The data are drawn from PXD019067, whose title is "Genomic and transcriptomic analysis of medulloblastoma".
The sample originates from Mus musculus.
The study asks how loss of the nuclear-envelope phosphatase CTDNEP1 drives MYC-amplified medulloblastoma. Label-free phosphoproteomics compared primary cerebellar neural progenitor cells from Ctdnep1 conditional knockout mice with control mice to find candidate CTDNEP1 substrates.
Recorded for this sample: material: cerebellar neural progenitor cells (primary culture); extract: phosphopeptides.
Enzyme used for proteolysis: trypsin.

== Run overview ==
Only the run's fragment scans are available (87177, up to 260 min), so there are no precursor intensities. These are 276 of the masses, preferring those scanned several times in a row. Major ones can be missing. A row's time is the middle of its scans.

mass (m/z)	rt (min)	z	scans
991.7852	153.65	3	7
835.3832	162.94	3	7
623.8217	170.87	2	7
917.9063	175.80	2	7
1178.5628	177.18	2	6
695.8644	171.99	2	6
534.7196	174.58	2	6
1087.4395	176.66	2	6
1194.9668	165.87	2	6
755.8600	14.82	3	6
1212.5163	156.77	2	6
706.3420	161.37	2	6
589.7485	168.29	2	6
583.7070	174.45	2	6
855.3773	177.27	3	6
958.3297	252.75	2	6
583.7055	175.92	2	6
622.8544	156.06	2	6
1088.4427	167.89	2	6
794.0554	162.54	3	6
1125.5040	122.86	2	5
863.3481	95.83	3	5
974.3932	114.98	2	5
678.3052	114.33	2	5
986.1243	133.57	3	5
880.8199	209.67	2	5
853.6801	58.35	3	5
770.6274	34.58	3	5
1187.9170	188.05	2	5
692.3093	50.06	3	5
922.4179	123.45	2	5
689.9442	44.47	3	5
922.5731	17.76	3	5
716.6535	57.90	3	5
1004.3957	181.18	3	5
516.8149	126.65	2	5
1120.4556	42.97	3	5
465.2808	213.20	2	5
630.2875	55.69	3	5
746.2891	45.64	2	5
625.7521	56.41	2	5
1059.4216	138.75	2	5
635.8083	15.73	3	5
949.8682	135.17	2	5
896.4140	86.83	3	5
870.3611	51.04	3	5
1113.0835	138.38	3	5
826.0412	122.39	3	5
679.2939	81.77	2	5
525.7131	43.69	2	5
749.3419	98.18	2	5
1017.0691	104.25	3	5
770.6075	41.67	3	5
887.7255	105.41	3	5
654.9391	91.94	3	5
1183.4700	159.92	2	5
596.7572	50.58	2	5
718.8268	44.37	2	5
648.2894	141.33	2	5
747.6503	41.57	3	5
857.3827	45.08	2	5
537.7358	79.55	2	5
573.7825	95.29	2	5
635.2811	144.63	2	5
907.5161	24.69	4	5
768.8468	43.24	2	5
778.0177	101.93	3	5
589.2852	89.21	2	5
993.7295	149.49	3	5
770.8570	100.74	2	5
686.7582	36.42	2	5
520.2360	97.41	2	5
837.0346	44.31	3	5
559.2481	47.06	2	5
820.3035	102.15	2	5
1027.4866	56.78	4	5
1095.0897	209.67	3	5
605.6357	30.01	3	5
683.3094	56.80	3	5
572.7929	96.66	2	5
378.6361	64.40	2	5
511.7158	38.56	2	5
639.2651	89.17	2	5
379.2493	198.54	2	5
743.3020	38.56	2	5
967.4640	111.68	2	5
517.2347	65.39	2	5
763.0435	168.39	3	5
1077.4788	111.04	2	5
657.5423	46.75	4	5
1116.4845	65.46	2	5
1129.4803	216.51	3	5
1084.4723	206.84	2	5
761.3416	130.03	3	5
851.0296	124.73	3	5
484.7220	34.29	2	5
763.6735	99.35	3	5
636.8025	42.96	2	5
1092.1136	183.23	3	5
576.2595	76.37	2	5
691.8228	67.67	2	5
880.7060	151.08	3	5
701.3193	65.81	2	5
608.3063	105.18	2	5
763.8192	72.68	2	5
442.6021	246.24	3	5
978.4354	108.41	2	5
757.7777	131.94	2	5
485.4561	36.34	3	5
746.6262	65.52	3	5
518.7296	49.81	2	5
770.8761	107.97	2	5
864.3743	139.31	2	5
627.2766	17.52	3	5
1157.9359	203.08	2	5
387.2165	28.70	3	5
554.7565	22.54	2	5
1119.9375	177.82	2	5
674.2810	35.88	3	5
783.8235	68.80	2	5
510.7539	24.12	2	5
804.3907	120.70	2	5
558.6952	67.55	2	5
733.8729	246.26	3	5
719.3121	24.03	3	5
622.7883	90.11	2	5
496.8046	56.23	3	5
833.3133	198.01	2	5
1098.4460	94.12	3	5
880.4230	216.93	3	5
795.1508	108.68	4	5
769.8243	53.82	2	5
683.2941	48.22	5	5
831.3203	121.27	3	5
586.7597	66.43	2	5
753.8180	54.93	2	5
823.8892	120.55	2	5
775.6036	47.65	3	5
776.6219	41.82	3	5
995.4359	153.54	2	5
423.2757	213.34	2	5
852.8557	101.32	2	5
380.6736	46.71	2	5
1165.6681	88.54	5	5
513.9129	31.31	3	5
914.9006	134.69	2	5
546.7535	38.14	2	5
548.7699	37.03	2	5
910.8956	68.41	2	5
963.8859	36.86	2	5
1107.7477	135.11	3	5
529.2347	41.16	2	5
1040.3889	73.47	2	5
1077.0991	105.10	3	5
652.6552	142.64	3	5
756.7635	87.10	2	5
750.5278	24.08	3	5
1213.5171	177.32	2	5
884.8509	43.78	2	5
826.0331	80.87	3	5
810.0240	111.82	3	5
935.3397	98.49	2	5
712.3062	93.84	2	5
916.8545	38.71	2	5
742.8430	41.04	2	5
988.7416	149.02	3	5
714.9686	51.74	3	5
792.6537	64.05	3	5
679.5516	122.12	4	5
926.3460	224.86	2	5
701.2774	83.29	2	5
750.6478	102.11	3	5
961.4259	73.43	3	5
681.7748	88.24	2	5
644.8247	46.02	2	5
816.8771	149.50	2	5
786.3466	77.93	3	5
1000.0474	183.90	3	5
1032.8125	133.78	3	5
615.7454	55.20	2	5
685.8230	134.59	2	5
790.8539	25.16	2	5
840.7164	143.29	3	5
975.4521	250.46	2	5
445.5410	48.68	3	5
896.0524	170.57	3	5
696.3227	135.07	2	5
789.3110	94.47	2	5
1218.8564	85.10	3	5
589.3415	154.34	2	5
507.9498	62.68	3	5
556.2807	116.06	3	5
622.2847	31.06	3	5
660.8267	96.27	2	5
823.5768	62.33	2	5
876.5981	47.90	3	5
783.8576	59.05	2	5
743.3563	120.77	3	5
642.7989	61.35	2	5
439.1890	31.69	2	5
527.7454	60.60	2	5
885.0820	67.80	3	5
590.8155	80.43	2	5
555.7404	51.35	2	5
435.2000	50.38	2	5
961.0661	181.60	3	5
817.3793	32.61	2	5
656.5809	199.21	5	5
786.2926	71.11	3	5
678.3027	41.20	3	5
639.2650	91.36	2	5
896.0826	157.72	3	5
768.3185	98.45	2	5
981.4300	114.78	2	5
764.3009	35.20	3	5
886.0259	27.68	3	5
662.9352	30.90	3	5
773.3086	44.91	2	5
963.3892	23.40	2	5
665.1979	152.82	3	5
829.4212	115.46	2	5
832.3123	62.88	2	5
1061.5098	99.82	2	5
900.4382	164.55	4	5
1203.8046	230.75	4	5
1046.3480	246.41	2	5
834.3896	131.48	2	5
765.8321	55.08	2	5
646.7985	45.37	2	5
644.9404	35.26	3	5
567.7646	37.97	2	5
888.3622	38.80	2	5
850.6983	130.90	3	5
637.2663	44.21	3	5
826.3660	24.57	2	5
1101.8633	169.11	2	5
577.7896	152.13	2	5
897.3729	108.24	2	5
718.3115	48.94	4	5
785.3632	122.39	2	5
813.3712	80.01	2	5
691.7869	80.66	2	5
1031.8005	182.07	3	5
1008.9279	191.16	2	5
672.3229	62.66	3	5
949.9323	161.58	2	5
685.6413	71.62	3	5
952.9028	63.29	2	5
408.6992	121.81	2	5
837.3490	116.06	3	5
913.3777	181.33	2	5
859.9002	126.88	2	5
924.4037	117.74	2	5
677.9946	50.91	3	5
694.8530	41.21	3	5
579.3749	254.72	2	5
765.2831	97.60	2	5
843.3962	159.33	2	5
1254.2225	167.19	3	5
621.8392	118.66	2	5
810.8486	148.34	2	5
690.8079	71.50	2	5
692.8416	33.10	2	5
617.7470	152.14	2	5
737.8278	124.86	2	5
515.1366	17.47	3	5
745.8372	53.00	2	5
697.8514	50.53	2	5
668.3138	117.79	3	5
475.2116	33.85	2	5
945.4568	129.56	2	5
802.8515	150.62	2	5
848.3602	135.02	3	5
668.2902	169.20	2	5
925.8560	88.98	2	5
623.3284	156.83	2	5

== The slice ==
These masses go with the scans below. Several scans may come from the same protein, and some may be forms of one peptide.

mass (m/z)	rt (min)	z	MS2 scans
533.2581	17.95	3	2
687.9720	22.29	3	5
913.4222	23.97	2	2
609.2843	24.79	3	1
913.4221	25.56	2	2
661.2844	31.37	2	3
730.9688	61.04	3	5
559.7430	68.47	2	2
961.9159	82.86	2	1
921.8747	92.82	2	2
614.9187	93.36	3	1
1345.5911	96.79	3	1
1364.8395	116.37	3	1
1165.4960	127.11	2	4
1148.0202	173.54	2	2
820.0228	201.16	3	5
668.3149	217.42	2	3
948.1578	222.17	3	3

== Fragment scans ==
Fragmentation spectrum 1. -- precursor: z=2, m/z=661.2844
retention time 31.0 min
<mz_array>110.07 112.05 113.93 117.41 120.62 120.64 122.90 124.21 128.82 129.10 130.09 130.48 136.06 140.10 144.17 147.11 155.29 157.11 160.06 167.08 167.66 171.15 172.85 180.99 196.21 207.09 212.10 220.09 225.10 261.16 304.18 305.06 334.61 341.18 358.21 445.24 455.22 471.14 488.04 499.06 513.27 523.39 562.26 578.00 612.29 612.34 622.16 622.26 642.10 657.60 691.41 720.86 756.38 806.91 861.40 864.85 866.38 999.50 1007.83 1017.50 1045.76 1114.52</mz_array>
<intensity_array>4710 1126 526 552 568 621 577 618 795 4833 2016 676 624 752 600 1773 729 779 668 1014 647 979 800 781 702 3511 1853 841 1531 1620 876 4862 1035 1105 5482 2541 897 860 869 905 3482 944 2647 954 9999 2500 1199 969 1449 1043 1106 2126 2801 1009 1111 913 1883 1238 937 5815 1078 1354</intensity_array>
Candidate: HS(ph)PSTTWSPNK [0.99]
Ions assigned:
| m/z | ion |
|---|---|
| 110.07 | immonium H |
| 129.10 | y_1-H2O |
| 130.09 | y_1-NH3 |
| 147.11 | y_1 |
| 207.09 | b_2-H3PO4 |
| 212.10 | internal PN |
| 261.16 | y_2 |
| 305.06 | b_2 |
| 341.18 | y_3-NH3 |
| 358.21 | y_3 |
| 445.24 | y_4 |
| 471.14 | b_4-H2O |
| 612.29 | precursor-H3PO4 2+ |
| 866.38 | b_8-H3PO4 |
| 999.50 | y_9-H2O |
| 1017.50 | y_9 |

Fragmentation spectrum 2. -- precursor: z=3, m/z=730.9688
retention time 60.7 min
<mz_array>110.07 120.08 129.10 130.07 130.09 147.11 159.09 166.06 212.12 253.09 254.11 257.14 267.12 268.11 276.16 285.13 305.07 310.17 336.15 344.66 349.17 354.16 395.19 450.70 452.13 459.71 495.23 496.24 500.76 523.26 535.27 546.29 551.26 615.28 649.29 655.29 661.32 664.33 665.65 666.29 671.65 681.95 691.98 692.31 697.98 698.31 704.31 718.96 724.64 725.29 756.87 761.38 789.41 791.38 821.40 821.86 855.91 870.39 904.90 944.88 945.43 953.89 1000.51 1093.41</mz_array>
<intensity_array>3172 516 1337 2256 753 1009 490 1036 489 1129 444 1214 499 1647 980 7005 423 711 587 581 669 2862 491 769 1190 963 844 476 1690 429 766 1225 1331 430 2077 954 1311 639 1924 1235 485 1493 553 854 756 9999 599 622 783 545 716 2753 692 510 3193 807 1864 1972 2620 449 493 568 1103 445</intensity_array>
Candidate: FHS(ph)PSTTWS(ph)PNKDAAQEK [0.95]
Ions assigned:
| m/z | ion |
|---|---|
| 110.07 | immonium H |
| 120.08 | immonium F |
| 129.10 | y_1-H2O |
| 130.09 | y_1-NH3 |
| 147.11 | y_1 |
| 159.09 | immonium W |
| 257.14 | a_2 |
| 267.12 | b_2-H2O |
| 276.16 | y_2 |
| 285.13 | b_2 |
| 305.07 | internal HS(ph) |
| 354.16 | b_3-H3PO4 |
| 452.13 | b_3 |
| 500.76 | y_9 2+ |
| 535.27 | y_10-H3PO4 2+ |
| 546.29 | y_5 |
| 661.32 | y_6 |
| 681.95 | y_17 3+ |
| 698.31 | precursor-H3PO4 3+ |
| 725.29 | precursor-NH3 3+ |
| 789.41 | y_7 |
| 821.40 | y_15-H3PO4 2+ |
| 821.86 | y_14 2+ |
| 870.39 | y_15 2+ |
| 904.90 | y_16-H3PO4 2+ |
| 944.88 | y_16-H2O 2+ |
| 953.89 | y_16 2+ |
| 1000.51 | y_9 |
| 1093.41 | b_9-H3PO4 |

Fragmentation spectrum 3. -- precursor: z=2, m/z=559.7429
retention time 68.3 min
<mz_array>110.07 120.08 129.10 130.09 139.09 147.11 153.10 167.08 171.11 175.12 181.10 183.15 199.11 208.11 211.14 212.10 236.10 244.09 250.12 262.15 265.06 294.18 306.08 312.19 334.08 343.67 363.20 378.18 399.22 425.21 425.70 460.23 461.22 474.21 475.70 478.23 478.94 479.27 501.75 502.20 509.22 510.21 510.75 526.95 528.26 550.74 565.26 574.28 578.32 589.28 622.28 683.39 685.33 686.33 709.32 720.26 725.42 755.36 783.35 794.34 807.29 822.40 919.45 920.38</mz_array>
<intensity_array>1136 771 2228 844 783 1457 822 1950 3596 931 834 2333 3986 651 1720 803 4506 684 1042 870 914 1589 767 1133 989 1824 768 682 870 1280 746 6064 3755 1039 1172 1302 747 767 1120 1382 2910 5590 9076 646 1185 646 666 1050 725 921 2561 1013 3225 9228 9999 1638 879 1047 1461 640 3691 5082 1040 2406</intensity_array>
Candidate: TPLSGSDS(ph)FK [0.95]
Ions assigned:
| m/z | ion |
|---|---|
| 120.08 | immonium F |
| 129.10 | y_1-H2O |
| 130.09 | y_1-NH3 |
| 147.11 | y_1 |
| 171.11 | a_2 |
| 181.10 | b_2-H2O |
| 183.15 | internal PL-CO |
| 199.11 | b_2 |
| 211.14 | internal PL |
| 294.18 | y_2 |
| 312.19 | b_3 |
| 363.20 | y_3-H3PO4 |
| 399.22 | b_4 |
| 460.23 | y_9-H3PO4 2+ |
| 478.23 | y_4-H3PO4 |
| 509.22 | y_9 2+ |
| 510.75 | precursor-H3PO4 2+ |
| 550.74 | precursor-H2O 2+ |
| 565.26 | y_5-H3PO4 |
| 622.28 | y_6-H3PO4 |
| 709.32 | y_7-H3PO4 |
| 720.26 | y_6 |
| 807.29 | y_7 |
| 822.40 | y_8-H3PO4 |
| 919.45 | y_9-H3PO4 |
| 920.38 | y_8 |

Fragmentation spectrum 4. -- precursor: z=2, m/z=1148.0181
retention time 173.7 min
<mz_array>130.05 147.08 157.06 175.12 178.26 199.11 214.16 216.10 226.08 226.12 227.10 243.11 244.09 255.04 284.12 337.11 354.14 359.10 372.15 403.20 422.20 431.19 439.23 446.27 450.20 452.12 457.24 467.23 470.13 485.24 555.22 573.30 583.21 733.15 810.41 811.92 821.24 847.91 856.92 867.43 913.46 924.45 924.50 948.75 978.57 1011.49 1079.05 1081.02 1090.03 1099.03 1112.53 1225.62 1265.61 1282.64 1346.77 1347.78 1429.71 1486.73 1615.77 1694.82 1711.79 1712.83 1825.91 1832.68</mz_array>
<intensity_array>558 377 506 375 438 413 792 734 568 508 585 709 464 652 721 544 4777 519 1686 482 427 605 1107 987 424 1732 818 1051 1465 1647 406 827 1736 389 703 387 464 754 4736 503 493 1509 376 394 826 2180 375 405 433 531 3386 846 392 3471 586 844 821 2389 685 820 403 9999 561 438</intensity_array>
Candidate: SS(ph)SQIPEGFGLTSGGSNYSLAR [0.80]; else S(ph)SSQIPEGFGLTSGGSNYSLAR [0.15]
Ions assigned for the leading candidate:
| m/z | ion |
|---|---|
| 157.06 | b_2-H3PO4 |
| 175.12 | y_1 |
| 199.11 | internal PE-CO |
| 216.10 | internal SQ |
| 227.10 | internal PE |
| 244.09 | b_3-H3PO4 |
| 255.04 | b_2 |
| 284.12 | internal PEG |
| 372.15 | b_4-H3PO4 |
| 431.19 | internal PEGF |
| 446.27 | y_4 |
| 452.12 | b_4-H2O |
| 470.13 | b_4 |
| 485.24 | b_5-H3PO4 |
| 555.22 | a_5 |
| 583.21 | b_5 |
| 810.41 | y_7 |
| 847.91 | y_17-H2O 2+ |
| 856.92 | y_17 2+ |
| 867.43 | y_8 |
| 913.46 | y_18 2+ |
| 924.45 | y_9 |
| 1011.49 | y_10 |
| 1099.03 | precursor-H3PO4 2+ |
| 1112.53 | y_11 |
| 1225.62 | y_12 |
| 1265.61 | y_13-NH3 |
| 1282.64 | y_13 |
| 1429.71 | y_14 |
| 1486.73 | y_15 |
| 1615.77 | y_16 |
| 1694.82 | y_17-H2O |
| 1712.83 | y_17 |
| 1825.91 | y_18 |

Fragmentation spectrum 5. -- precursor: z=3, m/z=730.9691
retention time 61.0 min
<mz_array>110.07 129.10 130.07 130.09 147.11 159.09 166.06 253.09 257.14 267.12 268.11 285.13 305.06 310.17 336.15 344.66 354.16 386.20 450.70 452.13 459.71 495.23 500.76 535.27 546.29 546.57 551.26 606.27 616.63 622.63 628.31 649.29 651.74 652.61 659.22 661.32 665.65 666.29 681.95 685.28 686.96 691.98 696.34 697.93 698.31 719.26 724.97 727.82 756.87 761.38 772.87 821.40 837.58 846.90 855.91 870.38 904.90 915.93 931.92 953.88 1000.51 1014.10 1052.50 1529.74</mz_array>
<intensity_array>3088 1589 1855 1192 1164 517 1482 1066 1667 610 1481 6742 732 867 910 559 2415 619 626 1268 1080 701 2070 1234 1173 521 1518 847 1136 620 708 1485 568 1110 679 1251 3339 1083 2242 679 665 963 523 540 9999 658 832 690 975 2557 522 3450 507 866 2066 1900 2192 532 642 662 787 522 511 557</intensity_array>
The same precursor as scan 2 and at about the same time. Shared peaks include scan 2's y_1, y_5, y_6, y_9, y_9 2+, y_15 2+, y_16 2+ and y_17 3+.
Candidate: FHS(ph)PSTTWS(ph)PNKDAAQEK [0.99]
Ions assigned:
| m/z | ion |
|---|---|
| 110.07 | immonium H |
| 129.10 | y_1-H2O |
| 130.09 | y_1-NH3 |
| 147.11 | y_1 |
| 159.09 | immonium W |
| 257.14 | a_2 |
| 267.12 | b_2-H2O |
| 285.13 | b_2 |
| 305.06 | internal HS(ph) |
| 354.16 | b_3-H3PO4 |
| 386.20 | y_3-H2O |
| 452.13 | b_3 |
| 500.76 | y_9 2+ |
| 535.27 | y_10-H3PO4 2+ |
| 546.29 | y_5 |
| 628.31 | y_11-H3PO4 2+ |
| 661.32 | y_6 |
| 681.95 | y_17 3+ |
| 698.31 | precursor-H3PO4 3+ |
| 719.26 | b_6-H2O |
| 724.97 | precursor-H2O 3+ |
| 727.82 | y_12 2+ |
| 772.87 | y_14-H3PO4 2+ |
| 821.40 | y_15-H3PO4 2+ |
| 870.38 | y_15 2+ |
| 904.90 | y_16-H3PO4 2+ |
| 953.88 | y_16 2+ |
| 1000.51 | y_9 |

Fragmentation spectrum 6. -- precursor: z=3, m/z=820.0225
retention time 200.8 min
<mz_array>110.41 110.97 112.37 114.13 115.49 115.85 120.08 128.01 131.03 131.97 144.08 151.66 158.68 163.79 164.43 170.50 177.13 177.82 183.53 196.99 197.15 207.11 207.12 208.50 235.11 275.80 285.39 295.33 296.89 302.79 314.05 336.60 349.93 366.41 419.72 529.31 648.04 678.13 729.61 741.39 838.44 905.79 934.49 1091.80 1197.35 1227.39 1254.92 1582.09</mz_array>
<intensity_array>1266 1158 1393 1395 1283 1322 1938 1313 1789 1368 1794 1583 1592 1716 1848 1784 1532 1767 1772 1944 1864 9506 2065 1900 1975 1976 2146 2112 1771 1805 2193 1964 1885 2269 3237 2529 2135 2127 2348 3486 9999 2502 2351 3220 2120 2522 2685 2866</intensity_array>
Candidate: SFGS(ph)GTELGHWVTT(ph)PPDIPGSR [0.15]; else SFGSGTELGHWVT(ph)T(ph)PPDIPGSR [0.15]; else SFGS(ph)GTELGHWVT(ph)TPPDIPGSR [0.10]; else SFGSGT(ph)ELGHWVTT(ph)PPDIPGSR [0.05]
Ions assigned for the leading candidate:
| m/z | ion |
|---|---|
| 120.08 | immonium F |
| 207.11 | a_2 |
| 235.11 | b_2 |
| 419.72 | y_8 2+ |
| 529.31 | y_5 |
| 741.39 | y_7 |
| 838.44 | y_8 |

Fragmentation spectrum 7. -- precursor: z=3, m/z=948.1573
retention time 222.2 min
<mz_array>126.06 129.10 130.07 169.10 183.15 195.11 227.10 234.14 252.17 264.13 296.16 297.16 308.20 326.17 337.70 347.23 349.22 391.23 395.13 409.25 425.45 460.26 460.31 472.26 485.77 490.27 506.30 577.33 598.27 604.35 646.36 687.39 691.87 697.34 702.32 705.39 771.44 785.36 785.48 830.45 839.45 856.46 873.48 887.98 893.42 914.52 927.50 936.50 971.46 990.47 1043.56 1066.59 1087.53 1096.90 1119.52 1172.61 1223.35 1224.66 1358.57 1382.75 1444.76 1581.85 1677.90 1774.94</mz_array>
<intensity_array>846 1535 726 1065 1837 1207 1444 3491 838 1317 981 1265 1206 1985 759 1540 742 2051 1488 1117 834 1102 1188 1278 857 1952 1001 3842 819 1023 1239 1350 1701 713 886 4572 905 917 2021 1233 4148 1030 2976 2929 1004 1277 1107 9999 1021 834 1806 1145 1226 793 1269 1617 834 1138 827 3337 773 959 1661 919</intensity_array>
Candidate: NLS(ph)PPLTPAPPPPTPLEEEPEVLLSK [0.99]
Ions assigned:
| m/z | ion |
|---|---|
| 129.10 | y_1-H2O |
| 169.10 | internal PA |
| 195.11 | internal PP |
| 227.10 | internal EP |
| 234.14 | y_2 |
| 296.16 | internal PPT |
| 297.16 | b_3-H3PO4 |
| 308.20 | internal PPL |
| 326.17 | internal PEV |
| 347.23 | y_3 |
| 395.13 | b_3 |
| 409.25 | internal PPLT |
| 460.26 | internal PAPPP |
| 460.31 | y_4 |
| 490.27 | internal PPPPT |
| 506.30 | internal PPLTP |
| 577.33 | internal PPLTPA |
| 598.27 | internal PLEEE |
| 604.35 | b_6-H3PO4 |
| 691.87 | y_12 2+ |
| 702.32 | b_6 |
| 705.39 | b_7-H3PO4 |
| 785.36 | b_7-H2O |
| 785.48 | y_7 |
| 830.45 | y_15-H2O 2+ |
| 839.45 | y_15 2+ |
| 873.48 | b_9-H3PO4 |
| 887.98 | y_16 2+ |
| 914.52 | y_8 |
| 927.50 | y_17-H2O 2+ |
| 936.50 | y_17 2+ |
| 971.46 | b_9 |
| 1043.56 | y_9 |
| 1172.61 | y_10 |
| 1224.66 | y_23 2+ |
| 1382.75 | y_12 |
| 1677.90 | y_15 |
| 1774.94 | y_16 |

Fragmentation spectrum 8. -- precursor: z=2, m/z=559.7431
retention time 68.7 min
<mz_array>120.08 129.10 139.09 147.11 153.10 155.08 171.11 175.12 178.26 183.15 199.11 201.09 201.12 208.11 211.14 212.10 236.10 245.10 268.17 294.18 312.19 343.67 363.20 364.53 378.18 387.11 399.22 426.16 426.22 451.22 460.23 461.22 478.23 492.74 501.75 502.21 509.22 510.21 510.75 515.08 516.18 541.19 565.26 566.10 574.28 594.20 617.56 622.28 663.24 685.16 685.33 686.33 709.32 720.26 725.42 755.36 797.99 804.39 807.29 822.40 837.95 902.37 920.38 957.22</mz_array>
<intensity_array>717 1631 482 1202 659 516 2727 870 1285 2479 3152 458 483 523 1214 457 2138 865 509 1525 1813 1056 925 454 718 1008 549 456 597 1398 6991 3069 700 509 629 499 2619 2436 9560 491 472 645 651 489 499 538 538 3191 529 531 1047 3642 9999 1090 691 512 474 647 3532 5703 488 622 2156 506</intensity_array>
Same precursor as scan 3 and at about the same time. Recurring here: that scan's b_3, b_4, y_1, y_2, y_6, y_7, y_8 and y_9 2+.
Candidate: TPLSGSDS(ph)FK [0.95]
Ions assigned:
| m/z | ion |
|---|---|
| 120.08 | immonium F |
| 129.10 | y_1-H2O |
| 147.11 | y_1 |
| 171.11 | a_2 |
| 183.15 | internal PL-CO |
| 199.11 | b_2 |
| 201.12 | internal LS |
| 211.14 | internal PL |
| 294.18 | y_2 |
| 312.19 | b_3 |
| 363.20 | y_3-H3PO4 |
| 399.22 | b_4 |
| 460.23 | y_9-H3PO4 2+ |
| 478.23 | y_4-H3PO4 |
| 509.22 | y_9 2+ |
| 510.75 | precursor-H3PO4 2+ |
| 565.26 | y_5-H3PO4 |
| 622.28 | y_6-H3PO4 |
| 663.24 | y_5 |
| 709.32 | y_7-H3PO4 |
| 720.26 | y_6 |
| 807.29 | y_7 |
| 822.40 | y_8-H3PO4 |
| 902.37 | y_8-H2O |
| 920.38 | y_8 |

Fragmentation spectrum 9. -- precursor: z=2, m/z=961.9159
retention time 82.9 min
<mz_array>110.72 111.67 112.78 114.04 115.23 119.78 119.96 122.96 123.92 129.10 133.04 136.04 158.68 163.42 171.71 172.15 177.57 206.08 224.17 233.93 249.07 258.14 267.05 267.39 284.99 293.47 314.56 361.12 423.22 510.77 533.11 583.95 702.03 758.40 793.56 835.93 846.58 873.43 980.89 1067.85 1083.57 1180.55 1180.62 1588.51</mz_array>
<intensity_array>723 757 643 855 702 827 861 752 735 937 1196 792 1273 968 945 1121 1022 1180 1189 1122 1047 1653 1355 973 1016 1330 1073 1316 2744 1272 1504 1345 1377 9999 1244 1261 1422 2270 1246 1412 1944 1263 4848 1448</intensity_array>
Candidate: AEC(cam)SQS(ph)PPLDPGTQVEK [0.70]; else AEC(cam)S(ph)QSPPLDPGTQVEK [0.20]
Ions assigned for the leading candidate:
| m/z | ion |
|---|---|
| 129.10 | y_1-H2O |
| 133.04 | immonium C(cam) |
| 258.14 | y_2-H2O |
| 361.12 | b_3 |
| 423.22 | internal PPLD |
| 758.40 | y_7 |
| 873.43 | y_8 |
| 1083.57 | y_10 |
| 1180.62 | y_11 |

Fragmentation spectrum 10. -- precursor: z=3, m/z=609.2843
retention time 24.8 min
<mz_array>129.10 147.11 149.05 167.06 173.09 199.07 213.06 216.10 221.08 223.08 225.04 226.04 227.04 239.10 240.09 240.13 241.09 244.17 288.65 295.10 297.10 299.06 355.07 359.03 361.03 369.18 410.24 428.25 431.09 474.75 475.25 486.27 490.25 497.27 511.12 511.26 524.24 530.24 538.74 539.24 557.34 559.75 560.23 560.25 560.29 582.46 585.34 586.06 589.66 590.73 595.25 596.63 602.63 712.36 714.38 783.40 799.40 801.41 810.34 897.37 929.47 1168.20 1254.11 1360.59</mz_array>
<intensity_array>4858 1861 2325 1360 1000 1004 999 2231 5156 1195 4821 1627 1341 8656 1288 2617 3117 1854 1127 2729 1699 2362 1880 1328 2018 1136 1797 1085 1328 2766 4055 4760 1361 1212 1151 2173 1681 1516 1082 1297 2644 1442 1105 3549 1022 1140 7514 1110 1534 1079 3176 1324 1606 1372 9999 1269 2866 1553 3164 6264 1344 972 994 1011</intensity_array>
Candidate: RETVVESQSSQS(ph)PSPK [0.70]; else RETVVESQSSQSPS(ph)PK [0.25]
Ions assigned for the leading candidate:
| m/z | ion |
|---|---|
| 129.10 | y_1-H2O |
| 147.11 | y_1 |
| 244.17 | y_2 |
| 410.24 | y_4-H2O |
| 428.25 | y_4 |
| 486.27 | b_4 |
| 497.27 | y_5-H3PO4 |
| 557.34 | a_5 |
| 585.34 | b_5 |
| 595.25 | y_5 |
| 712.36 | y_7-H3PO4 |
| 714.38 | b_6 |
| 783.40 | b_7-H2O |
| 799.40 | y_8-H3PO4 |
| 801.41 | b_7 |
| 810.34 | y_7 |
| 897.37 | y_8 |
| 929.47 | b_8 |

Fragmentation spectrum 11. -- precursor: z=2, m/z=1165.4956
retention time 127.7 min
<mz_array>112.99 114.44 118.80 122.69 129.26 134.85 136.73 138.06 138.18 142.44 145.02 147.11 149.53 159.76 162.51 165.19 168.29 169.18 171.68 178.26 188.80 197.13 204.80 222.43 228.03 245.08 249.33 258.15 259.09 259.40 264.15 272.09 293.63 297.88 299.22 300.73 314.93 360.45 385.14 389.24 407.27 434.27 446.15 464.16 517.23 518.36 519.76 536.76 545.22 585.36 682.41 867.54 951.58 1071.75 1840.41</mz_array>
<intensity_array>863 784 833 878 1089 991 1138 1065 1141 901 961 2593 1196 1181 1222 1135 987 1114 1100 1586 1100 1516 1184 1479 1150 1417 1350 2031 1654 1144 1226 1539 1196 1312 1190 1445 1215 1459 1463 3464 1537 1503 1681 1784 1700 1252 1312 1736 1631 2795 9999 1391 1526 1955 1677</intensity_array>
Candidate: SSSDSVEEETVDS(ph)DTPPVLEK [0.45]; else SSSDSVEEETVDSDT(ph)PPVLEK [0.25]; else SSSDSVEEET(ph)VDSDTPPVLEK [0.15]
Ions assigned for the leading candidate:
| m/z | ion |
|---|---|
| 147.11 | y_1 |
| 258.15 | y_2-H2O |
| 389.24 | y_3 |
| 407.27 | internal PPVL |
| 446.15 | b_5-H2O |
| 464.16 | b_5 |
| 545.22 | b_6-H2O |
| 585.36 | y_5 |
| 682.41 | y_6 |

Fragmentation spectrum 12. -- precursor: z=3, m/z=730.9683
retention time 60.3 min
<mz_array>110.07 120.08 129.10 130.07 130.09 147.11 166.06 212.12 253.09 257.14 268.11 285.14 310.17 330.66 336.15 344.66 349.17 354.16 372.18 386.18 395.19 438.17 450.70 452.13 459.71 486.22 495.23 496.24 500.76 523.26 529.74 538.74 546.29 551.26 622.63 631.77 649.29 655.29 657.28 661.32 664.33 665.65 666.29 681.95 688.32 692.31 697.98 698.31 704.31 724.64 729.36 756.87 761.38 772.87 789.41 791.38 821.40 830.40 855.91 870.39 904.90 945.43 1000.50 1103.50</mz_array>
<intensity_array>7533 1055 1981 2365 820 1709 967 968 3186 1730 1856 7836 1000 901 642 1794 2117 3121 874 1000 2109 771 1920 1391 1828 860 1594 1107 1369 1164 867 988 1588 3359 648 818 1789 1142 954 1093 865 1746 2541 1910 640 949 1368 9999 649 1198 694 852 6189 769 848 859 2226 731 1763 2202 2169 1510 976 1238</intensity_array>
The same precursor as scan 2 and at about the same time. The peaks in common include scan 2's y_1, y_5, y_6, y_7, y_9, y_9 2+, y_15 2+ and y_17 3+.
Candidate: FHS(ph)PSTTWS(ph)PNKDAAQEK [0.80]; else FHS(ph)PSTT(ph)WSPNKDAAQEK [0.10]; else FHS(ph)PST(ph)TWSPNKDAAQEK [0.05]
Ions assigned for the leading candidate:
| m/z | ion |
|---|---|
| 110.07 | immonium H |
| 120.08 | immonium F |
| 129.10 | y_1-H2O |
| 130.09 | y_1-NH3 |
| 147.11 | y_1 |
| 257.14 | a_2 |
| 285.14 | b_2 |
| 354.16 | b_3-H3PO4 |
| 452.13 | b_3 |
| 500.76 | y_9 2+ |
| 546.29 | y_5 |
| 661.32 | y_6 |
| 681.95 | y_17 3+ |
| 698.31 | precursor-H3PO4 3+ |
| 729.36 | y_13-H3PO4 2+ |
| 772.87 | y_14-H3PO4 2+ |
| 789.41 | y_7 |
| 821.40 | y_15-H3PO4 2+ |
| 870.39 | y_15 2+ |
| 904.90 | y_16-H3PO4 2+ |
| 1000.50 | y_9 |

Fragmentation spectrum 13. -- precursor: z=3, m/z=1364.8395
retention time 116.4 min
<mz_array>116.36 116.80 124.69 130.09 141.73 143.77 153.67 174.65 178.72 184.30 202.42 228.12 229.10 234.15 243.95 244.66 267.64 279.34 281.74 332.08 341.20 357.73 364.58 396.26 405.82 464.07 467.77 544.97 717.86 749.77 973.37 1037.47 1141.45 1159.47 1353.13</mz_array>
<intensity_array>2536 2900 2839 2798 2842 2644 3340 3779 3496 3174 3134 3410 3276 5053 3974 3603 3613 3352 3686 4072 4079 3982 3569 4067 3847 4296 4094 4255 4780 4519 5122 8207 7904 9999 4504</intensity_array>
Candidate: HFSEDNNESVPMEC(cam)DS(ph)FC(cam)SDQNESEVESSANTDSK at M+1 [0.15]; else HFSEDNNESVPMEC(cam)DSFC(cam)S(ph)DQNESEVESSANTDSK at M+1 [0.15]; else HFSEDNNESVPMEC(cam)DSFC(cam)SDQNES(ph)EVESSANTDSK at M+1 [0.10]; else HFSEDNNESVPMEC(cam)DS(ph)FC(cam)SDQN(deam)ESEVESSANTDSK [0.05]
Ions assigned for the leading candidate:
| m/z | ion |
|---|---|
| 130.09 | y_1-NH3 |
| 234.15 | y_2 |
| 973.37 | b_8 |
| 1037.47 | y_10 |
| 1141.45 | b_10-H2O |
| 1159.47 | b_10 |

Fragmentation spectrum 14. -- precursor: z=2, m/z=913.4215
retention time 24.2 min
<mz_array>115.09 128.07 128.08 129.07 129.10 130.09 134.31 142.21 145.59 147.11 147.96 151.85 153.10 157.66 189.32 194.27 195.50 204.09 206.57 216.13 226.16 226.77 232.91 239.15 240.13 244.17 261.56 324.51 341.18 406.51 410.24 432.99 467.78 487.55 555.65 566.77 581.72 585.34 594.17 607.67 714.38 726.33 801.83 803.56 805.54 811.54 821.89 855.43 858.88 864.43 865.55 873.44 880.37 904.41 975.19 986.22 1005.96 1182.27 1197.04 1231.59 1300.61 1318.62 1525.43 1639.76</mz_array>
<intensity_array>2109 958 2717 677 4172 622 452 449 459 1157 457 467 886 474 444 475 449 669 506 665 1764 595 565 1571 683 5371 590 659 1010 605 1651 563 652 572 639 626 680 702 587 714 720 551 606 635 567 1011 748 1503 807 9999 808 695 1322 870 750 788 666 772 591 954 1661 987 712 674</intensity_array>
Candidate: RETVVESQSSQSPS(ph)PK [0.85]
Ions assigned:
| m/z | ion |
|---|---|
| 129.10 | y_1-H2O |
| 130.09 | y_1-NH3 |
| 147.11 | y_1 |
| 226.16 | y_2-H2O |
| 244.17 | y_2 |
| 410.24 | y_4-H3PO4 |
| 585.34 | b_5 |
| 714.38 | b_6 |
| 864.43 | precursor-H3PO4 2+ |
| 904.41 | precursor-H2O 2+ |
| 1231.59 | b_11 |
| 1300.61 | b_12-H2O |
| 1318.62 | b_12 |

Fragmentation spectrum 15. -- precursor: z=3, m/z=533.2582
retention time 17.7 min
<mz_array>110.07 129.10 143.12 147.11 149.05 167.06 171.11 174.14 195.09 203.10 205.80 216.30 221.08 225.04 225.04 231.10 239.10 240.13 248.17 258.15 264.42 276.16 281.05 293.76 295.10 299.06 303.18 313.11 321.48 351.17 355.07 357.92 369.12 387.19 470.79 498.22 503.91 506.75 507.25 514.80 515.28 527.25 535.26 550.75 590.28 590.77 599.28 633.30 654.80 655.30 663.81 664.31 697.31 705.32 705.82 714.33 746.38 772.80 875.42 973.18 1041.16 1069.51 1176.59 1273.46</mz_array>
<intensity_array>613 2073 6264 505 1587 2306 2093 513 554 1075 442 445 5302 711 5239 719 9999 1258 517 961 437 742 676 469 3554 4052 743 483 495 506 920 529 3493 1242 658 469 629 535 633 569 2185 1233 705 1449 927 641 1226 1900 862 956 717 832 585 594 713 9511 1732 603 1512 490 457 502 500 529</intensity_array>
Candidate: LGSEKPSS(ph)VSQDRK [0.40]; else LGSEKPS(ph)SVSQDRK [0.30]; else LGSEKPSSVS(ph)QDRK [0.30]
Ions assigned for the leading candidate:
| m/z | ion |
|---|---|
| 129.10 | y_1-H2O |
| 143.12 | a_2 |
| 147.11 | y_1 |
| 171.11 | b_2 |
| 240.13 | b_3-H2O |
| 258.15 | b_3 |
| 387.19 | b_4 |
| 515.28 | b_5 |
| 527.25 | precursor-H2O 3+ |
| 705.32 | y_12-H2O 2+ |
| 705.82 | y_12-NH3 2+ |
| 714.33 | y_12 2+ |

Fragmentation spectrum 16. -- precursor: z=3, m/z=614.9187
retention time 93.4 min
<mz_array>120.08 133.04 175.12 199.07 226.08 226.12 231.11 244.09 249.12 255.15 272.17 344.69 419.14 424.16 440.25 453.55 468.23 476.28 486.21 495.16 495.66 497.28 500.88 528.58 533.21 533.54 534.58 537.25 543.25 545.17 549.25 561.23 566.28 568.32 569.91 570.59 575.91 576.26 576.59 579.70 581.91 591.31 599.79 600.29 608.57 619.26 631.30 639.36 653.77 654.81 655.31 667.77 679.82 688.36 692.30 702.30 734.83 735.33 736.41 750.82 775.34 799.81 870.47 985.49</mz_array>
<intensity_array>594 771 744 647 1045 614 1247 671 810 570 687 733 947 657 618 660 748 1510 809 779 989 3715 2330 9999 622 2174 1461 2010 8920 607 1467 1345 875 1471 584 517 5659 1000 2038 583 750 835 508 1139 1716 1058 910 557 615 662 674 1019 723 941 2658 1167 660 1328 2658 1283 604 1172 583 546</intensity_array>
Candidate: EFC(cam)ADHDIS(ph)PDTSLR [0.90]
Ions assigned:
| m/z | ion |
|---|---|
| 120.08 | immonium F |
| 133.04 | immonium C(cam) |
| 175.12 | y_1 |
| 249.12 | a_2 |
| 344.69 | y_6 2+ |
| 419.14 | b_3-H2O |
| 476.28 | y_4 |
| 591.31 | y_5 |
| 654.81 | y_12-H3PO4 2+ |
| 655.31 | y_12-H3PO4 2+ M+1 |
| 688.36 | y_6 |
| 734.83 | y_13-H3PO4 2+ |
| 870.47 | y_8-H3PO4 |
| 985.49 | y_9-H3PO4 |

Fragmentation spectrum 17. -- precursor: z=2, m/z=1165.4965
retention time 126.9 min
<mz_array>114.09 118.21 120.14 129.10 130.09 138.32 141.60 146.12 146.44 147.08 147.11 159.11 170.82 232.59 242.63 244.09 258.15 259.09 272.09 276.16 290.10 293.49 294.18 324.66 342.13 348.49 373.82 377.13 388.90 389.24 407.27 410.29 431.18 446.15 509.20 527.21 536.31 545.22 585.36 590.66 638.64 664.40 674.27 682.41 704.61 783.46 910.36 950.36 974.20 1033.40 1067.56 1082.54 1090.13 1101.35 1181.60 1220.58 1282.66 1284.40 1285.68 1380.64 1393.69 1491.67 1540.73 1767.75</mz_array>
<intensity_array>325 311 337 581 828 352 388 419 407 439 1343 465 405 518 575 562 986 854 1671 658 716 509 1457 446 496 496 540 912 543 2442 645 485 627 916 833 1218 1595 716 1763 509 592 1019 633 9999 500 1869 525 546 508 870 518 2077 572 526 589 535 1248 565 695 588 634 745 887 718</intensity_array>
Candidate: SSSDSVEEETVDS(ph)DTPPVLEK [0.98]
Ions assigned:
| m/z | ion |
|---|---|
| 129.10 | y_1-H2O |
| 130.09 | y_1-NH3 |
| 147.08 | a_2 |
| 147.11 | y_1 |
| 244.09 | b_3-H2O |
| 258.15 | y_2-H2O |
| 259.09 | internal EE |
| 272.09 | internal SSD-H2O |
| 276.16 | y_2 |
| 290.10 | internal SSD |
| 294.18 | internal PPV |
| 377.13 | b_4 |
| 389.24 | y_3 |
| 407.27 | internal PPVL |
| 431.18 | internal DSVE |
| 446.15 | b_5-H2O |
| 536.31 | internal PPVLE |
| 545.22 | b_6-H2O |
| 585.36 | y_5 |
| 664.40 | y_6-H2O |
| 674.27 | b_7-H2O |
| 682.41 | y_6 |
| 783.46 | y_7 |
| 950.36 | b_9 |
| 1033.40 | b_10-H2O |
| 1082.54 | y_10-H3PO4 |
| 1181.60 | y_11-H3PO4 |
| 1282.66 | y_12-H3PO4 |
| 1380.64 | y_12 |
| 1491.67 | y_13-H2O |
| 1540.73 | y_14-H3PO4 |
| 1767.75 | y_15 |

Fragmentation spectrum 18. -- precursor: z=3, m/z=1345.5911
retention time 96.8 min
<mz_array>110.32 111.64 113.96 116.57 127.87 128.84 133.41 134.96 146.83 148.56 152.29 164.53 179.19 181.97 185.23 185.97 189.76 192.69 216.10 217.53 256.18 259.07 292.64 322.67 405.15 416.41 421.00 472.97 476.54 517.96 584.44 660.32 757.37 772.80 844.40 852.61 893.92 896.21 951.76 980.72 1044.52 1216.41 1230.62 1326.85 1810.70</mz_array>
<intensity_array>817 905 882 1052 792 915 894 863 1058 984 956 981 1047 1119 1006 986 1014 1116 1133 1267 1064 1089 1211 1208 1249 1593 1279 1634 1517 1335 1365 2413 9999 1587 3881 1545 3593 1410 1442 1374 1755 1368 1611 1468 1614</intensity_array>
Candidate: AETVSQSQKS(ph)PVSNYSEC(cam)DAPGNSNSSVSISPPAESEK [0.25]; else AETVS(ph)QSQKSPVSNYSEC(cam)DAPGNSNSSVSISPPAESEK [0.10]; else AETVSQSQKSPVS(ph)NYSEC(cam)DAPGNSNSSVSISPPAESEK [0.05]; else AETVSQSQKSPVSNYS(ph)EC(cam)DAPGNSNSSVSISPPAESEK [0.05]
Ions assigned for the leading candidate:
| m/z | ion |
|---|---|
| 660.32 | y_6 |
| 757.37 | y_7 |
| 844.40 | y_8 |
| 893.92 | y_18 2+ |
| 1044.52 | y_10 |
| 1230.62 | y_12 |

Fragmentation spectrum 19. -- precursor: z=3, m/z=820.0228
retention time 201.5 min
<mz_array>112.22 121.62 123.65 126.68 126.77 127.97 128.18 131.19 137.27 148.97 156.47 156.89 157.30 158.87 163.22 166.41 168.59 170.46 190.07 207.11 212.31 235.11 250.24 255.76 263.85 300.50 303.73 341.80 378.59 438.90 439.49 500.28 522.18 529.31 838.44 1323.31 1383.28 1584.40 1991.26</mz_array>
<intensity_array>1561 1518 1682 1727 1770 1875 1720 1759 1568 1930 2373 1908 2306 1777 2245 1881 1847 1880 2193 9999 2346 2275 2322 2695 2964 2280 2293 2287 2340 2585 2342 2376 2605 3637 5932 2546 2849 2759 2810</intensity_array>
Candidate: SFGS(ph)GTELGHWVTT(ph)PPDIPGSR [0.20]; else SFGSGTELGHWVT(ph)T(ph)PPDIPGSR [0.15]; else SFGS(ph)GTELGHWVT(ph)TPPDIPGSR [0.10]; else SFGSGT(ph)ELGHWVTT(ph)PPDIPGSR [0.10]
Ions assigned for the leading candidate:
| m/z | ion |
|---|---|
| 207.11 | a_2 |
| 235.11 | b_2 |
| 529.31 | y_5 |
| 838.44 | y_8 |

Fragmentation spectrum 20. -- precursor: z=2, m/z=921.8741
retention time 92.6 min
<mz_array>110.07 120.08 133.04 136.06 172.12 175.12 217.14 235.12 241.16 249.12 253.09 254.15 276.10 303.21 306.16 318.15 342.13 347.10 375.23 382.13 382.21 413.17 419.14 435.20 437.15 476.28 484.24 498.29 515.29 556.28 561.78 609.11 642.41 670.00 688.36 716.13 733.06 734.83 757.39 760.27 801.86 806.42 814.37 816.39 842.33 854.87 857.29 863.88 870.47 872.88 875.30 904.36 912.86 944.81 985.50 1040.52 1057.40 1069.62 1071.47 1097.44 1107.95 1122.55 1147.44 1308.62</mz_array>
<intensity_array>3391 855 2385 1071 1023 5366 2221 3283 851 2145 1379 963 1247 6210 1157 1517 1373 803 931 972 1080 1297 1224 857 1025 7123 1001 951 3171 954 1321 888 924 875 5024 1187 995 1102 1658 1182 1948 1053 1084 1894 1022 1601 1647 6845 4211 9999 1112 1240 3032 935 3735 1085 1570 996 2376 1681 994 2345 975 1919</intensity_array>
Same neutral mass as scan 16, at another charge. Recurring here: that scan's y_1, y_4 and y_6.
Candidate: EFC(cam)ADHDIS(ph)PDTSLR [0.99]
Ions assigned:
| m/z | ion |
|---|---|
| 110.07 | immonium H |
| 120.08 | immonium F |
| 133.04 | immonium C(cam) |
| 175.12 | y_1 |
| 249.12 | a_2 |
| 253.09 | internal DH |
| 347.10 | internal C(cam)AD |
| 375.23 | y_3 |
| 419.14 | b_3-H2O |
| 437.15 | b_3 |
| 476.28 | y_4 |
| 561.78 | y_10-H3PO4 2+ |
| 688.36 | y_6 |
| 734.83 | y_13-H3PO4 2+ |
| 757.39 | y_7-H3PO4 |
| 760.27 | b_6 |
| 857.29 | b_7-H2O |
| 870.47 | y_8-H3PO4 |
| 872.88 | precursor-H3PO4 2+ |
| 875.30 | b_7 |
| 912.86 | precursor-H2O 2+ |
| 985.50 | y_9-H3PO4 |
| 1057.40 | b_9-H3PO4 |
| 1122.55 | y_10-H3PO4 |
| 1308.62 | y_12-H3PO4 |

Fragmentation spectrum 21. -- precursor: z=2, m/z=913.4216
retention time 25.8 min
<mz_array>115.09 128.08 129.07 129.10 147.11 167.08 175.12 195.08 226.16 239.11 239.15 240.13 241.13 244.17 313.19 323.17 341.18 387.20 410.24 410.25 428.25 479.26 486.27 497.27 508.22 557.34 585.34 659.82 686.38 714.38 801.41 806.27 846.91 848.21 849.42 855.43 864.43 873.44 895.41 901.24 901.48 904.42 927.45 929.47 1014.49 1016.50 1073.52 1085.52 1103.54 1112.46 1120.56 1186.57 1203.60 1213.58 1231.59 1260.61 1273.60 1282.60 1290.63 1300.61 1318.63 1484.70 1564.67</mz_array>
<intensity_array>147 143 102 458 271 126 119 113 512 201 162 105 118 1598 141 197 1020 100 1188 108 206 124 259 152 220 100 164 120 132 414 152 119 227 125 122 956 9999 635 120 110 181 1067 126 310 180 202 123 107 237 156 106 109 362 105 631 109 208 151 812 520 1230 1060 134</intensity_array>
Same precursor as scan 14, but 2 min later. Recurring here: scan 14's b_5, b_6, b_11, b_12, y_1 and y_2.
Candidate: RETVVESQSSQSPS(ph)PK [0.99]
Ions assigned:
| m/z | ion |
|---|---|
| 129.10 | y_1-H2O |
| 147.11 | y_1 |
| 226.16 | y_2-H2O |
| 244.17 | y_2 |
| 313.19 | y_3-H3PO4 |
| 387.20 | b_3 |
| 410.24 | y_4-H3PO4 |
| 486.27 | b_4 |
| 497.27 | y_5-H3PO4 |
| 508.22 | y_4 |
| 557.34 | a_5 |
| 585.34 | b_5 |
| 659.82 | b_12 2+ |
| 686.38 | a_6 |
| 714.38 | b_6 |
| 801.41 | b_7 |
| 864.43 | precursor-H3PO4 2+ |
| 901.48 | a_8 |
| 904.42 | precursor-H2O 2+ |
| 927.45 | y_9-H3PO4 |
| 929.47 | b_8 |
| 1014.49 | y_10-H3PO4 |
| 1016.50 | b_9 |
| 1085.52 | b_10-H2O |
| 1103.54 | b_10 |
| 1112.46 | y_10 |
| 1203.60 | a_11 |
| 1213.58 | b_11-H2O |
| 1231.59 | b_11 |
| 1290.63 | a_12 |
| 1300.61 | b_12-H2O |
| 1318.63 | b_12 |
| 1484.70 | b_14-H3PO4 |
| 1564.67 | b_14-H2O |

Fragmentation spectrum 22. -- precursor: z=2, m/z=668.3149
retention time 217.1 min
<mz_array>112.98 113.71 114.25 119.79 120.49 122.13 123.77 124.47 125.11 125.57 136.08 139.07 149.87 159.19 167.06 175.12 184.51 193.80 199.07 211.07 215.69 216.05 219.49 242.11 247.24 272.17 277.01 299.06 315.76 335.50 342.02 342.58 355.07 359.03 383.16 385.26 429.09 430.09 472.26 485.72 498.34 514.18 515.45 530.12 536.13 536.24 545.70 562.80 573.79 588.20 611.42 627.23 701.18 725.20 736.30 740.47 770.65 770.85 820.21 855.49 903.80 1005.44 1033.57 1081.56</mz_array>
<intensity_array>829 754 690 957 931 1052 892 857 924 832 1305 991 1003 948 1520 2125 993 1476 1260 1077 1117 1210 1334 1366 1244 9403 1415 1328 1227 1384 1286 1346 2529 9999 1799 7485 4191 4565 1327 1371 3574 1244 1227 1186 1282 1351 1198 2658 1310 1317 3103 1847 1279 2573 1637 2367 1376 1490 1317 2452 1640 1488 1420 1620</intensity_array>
Candidate: (ac)-AAS(ph)EDELLLPR [0.99]
Ions assigned:
| m/z | ion |
|---|---|
| 175.12 | y_1 |
| 272.17 | y_2 |
| 383.16 | b_4-H3PO4 |
| 385.26 | y_3 |
| 498.34 | y_4 |
| 562.80 | y_10-H3PO4 2+ |
| 611.42 | y_5 |
| 627.23 | b_6-H3PO4 |
| 725.20 | b_6 |
| 740.47 | y_6 |
| 855.49 | y_7 |

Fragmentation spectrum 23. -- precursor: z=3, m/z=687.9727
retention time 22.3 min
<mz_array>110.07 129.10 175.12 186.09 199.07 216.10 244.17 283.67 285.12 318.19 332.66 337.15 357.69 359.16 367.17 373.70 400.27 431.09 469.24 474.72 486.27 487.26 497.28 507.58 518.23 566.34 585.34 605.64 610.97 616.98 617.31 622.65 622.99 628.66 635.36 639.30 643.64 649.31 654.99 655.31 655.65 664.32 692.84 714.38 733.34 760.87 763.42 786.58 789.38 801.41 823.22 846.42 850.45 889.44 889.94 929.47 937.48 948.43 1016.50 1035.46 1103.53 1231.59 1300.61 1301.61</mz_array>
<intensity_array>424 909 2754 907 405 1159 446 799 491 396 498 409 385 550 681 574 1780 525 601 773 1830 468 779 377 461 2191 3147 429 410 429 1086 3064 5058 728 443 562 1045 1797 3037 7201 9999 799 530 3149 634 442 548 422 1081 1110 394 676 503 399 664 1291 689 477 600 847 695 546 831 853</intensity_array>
Compared with scan 21, the neutral mass is about 236.07 Da heavier. Recurring here: that scan's b_4, b_5, b_6, b_7, b_8, b_9, b_10 and b_11.
Candidate: RETVVESQSSQS(ph)PS(ph)PKR [0.99]
Ions assigned:
| m/z | ion |
|---|---|
| 175.12 | y_1 |
| 216.10 | internal SQ |
| 283.67 | y_5-H3PO4 2+ |
| 332.66 | y_5 2+ |
| 357.69 | b_6 2+ |
| 367.17 | y_6-H3PO4 2+ |
| 400.27 | y_3 |
| 469.24 | b_4-NH3 |
| 474.72 | y_8-H3PO4 2+ |
| 486.27 | b_4 |
| 518.23 | y_9-H3PO4 2+ |
| 566.34 | y_5-H3PO4 |
| 585.34 | b_5 |
| 655.31 | precursor-H3PO4 3+ |
| 655.65 | precursor-H3PO4 3+ M+1 |
| 664.32 | y_5 |
| 714.38 | b_6 |
| 733.34 | y_6-H3PO4 |
| 801.41 | b_7 |
| 929.47 | b_8 |
| 948.43 | y_8-H3PO4 |
| 1016.50 | b_9 |
| 1035.46 | y_9-H3PO4 |
| 1103.53 | b_10 |
| 1231.59 | b_11 |
| 1300.61 | b_12-H3PO4 |
| 1301.61 | b_12-H3PO4 M+1 |

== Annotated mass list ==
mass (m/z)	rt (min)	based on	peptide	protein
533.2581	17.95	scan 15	LGSEKPSS(ph)VSQDRK (site uncertain)	Ankrd17
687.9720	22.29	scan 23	RETVVESQSSQS(ph)PS(ph)PKR	Scaf11
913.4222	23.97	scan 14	RETVVESQSSQSPS(ph)PK	Scaf11
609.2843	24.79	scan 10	RETVVESQSSQS(ph)PSPK (site uncertain)	Scaf11
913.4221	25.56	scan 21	RETVVESQSSQSPS(ph)PK	Scaf11
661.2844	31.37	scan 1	HS(ph)PSTTWSPNK	Scaf11
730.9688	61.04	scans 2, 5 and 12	FHS(ph)PSTTWS(ph)PNKDAAQEK	Scaf11
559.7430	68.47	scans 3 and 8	TPLSGSDS(ph)FK	Scaf11
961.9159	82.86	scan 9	AEC(cam)SQS(ph)PPLDPGTQVEK (site uncertain)	Arhgap31
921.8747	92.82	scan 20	EFC(cam)ADHDIS(ph)PDTSLR	Scaf11
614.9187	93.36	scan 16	EFC(cam)ADHDIS(ph)PDTSLR	Scaf11
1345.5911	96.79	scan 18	AETVSQSQKS(ph)PVSNYSEC(cam)DAPGNSNSSVSISPPAESEK (only a guess)	Scaf11, if the peptide is right
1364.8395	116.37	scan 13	HFSEDNNESVPMEC(cam)DS(ph)FC(cam)SDQNESEVESSANTDSK at M+1 (only a guess)	Scaf11, if the peptide is right
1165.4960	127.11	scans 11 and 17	SSSDSVEEETVDS(ph)DTPPVLEK	Scaf11
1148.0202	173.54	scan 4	SS(ph)SQIPEGFGLTSGGSNYSLAR (site uncertain)	Wdr7
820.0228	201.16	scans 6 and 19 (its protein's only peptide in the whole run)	SFGS(ph)GTELGHWVTT(ph)PPDIPGSR (only a guess)	Slc25a46, if the peptide is right (rests on one peptide)
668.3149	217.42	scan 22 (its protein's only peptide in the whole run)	(ac)-AAS(ph)EDELLLPR	Igbp1 (rests on one peptide)
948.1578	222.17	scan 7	NLS(ph)PPLTPAPPPPTPLEEEPEVLLSK	Arhgap31

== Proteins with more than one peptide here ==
- Scans 1, 2, 3, 5, 8, 10, 11, 12, 14, 16, 17, 20, 21 and 23: 7 peptides of MKIAA3013 protein (Scaf11, Q6ZPE9). These scans cover residues 425-445, 517-531, 846-863, 873-889 and 1151-1160 of its 1461 residues. Scans 13 and 18 may belong here too.
- Scans 7 and 9: 2 peptides of Rho GTPase-activating protein 31 (Arhgap31, A6X8Z5). These scans cover residues 558-574 and 763-788 of its 1425 residues.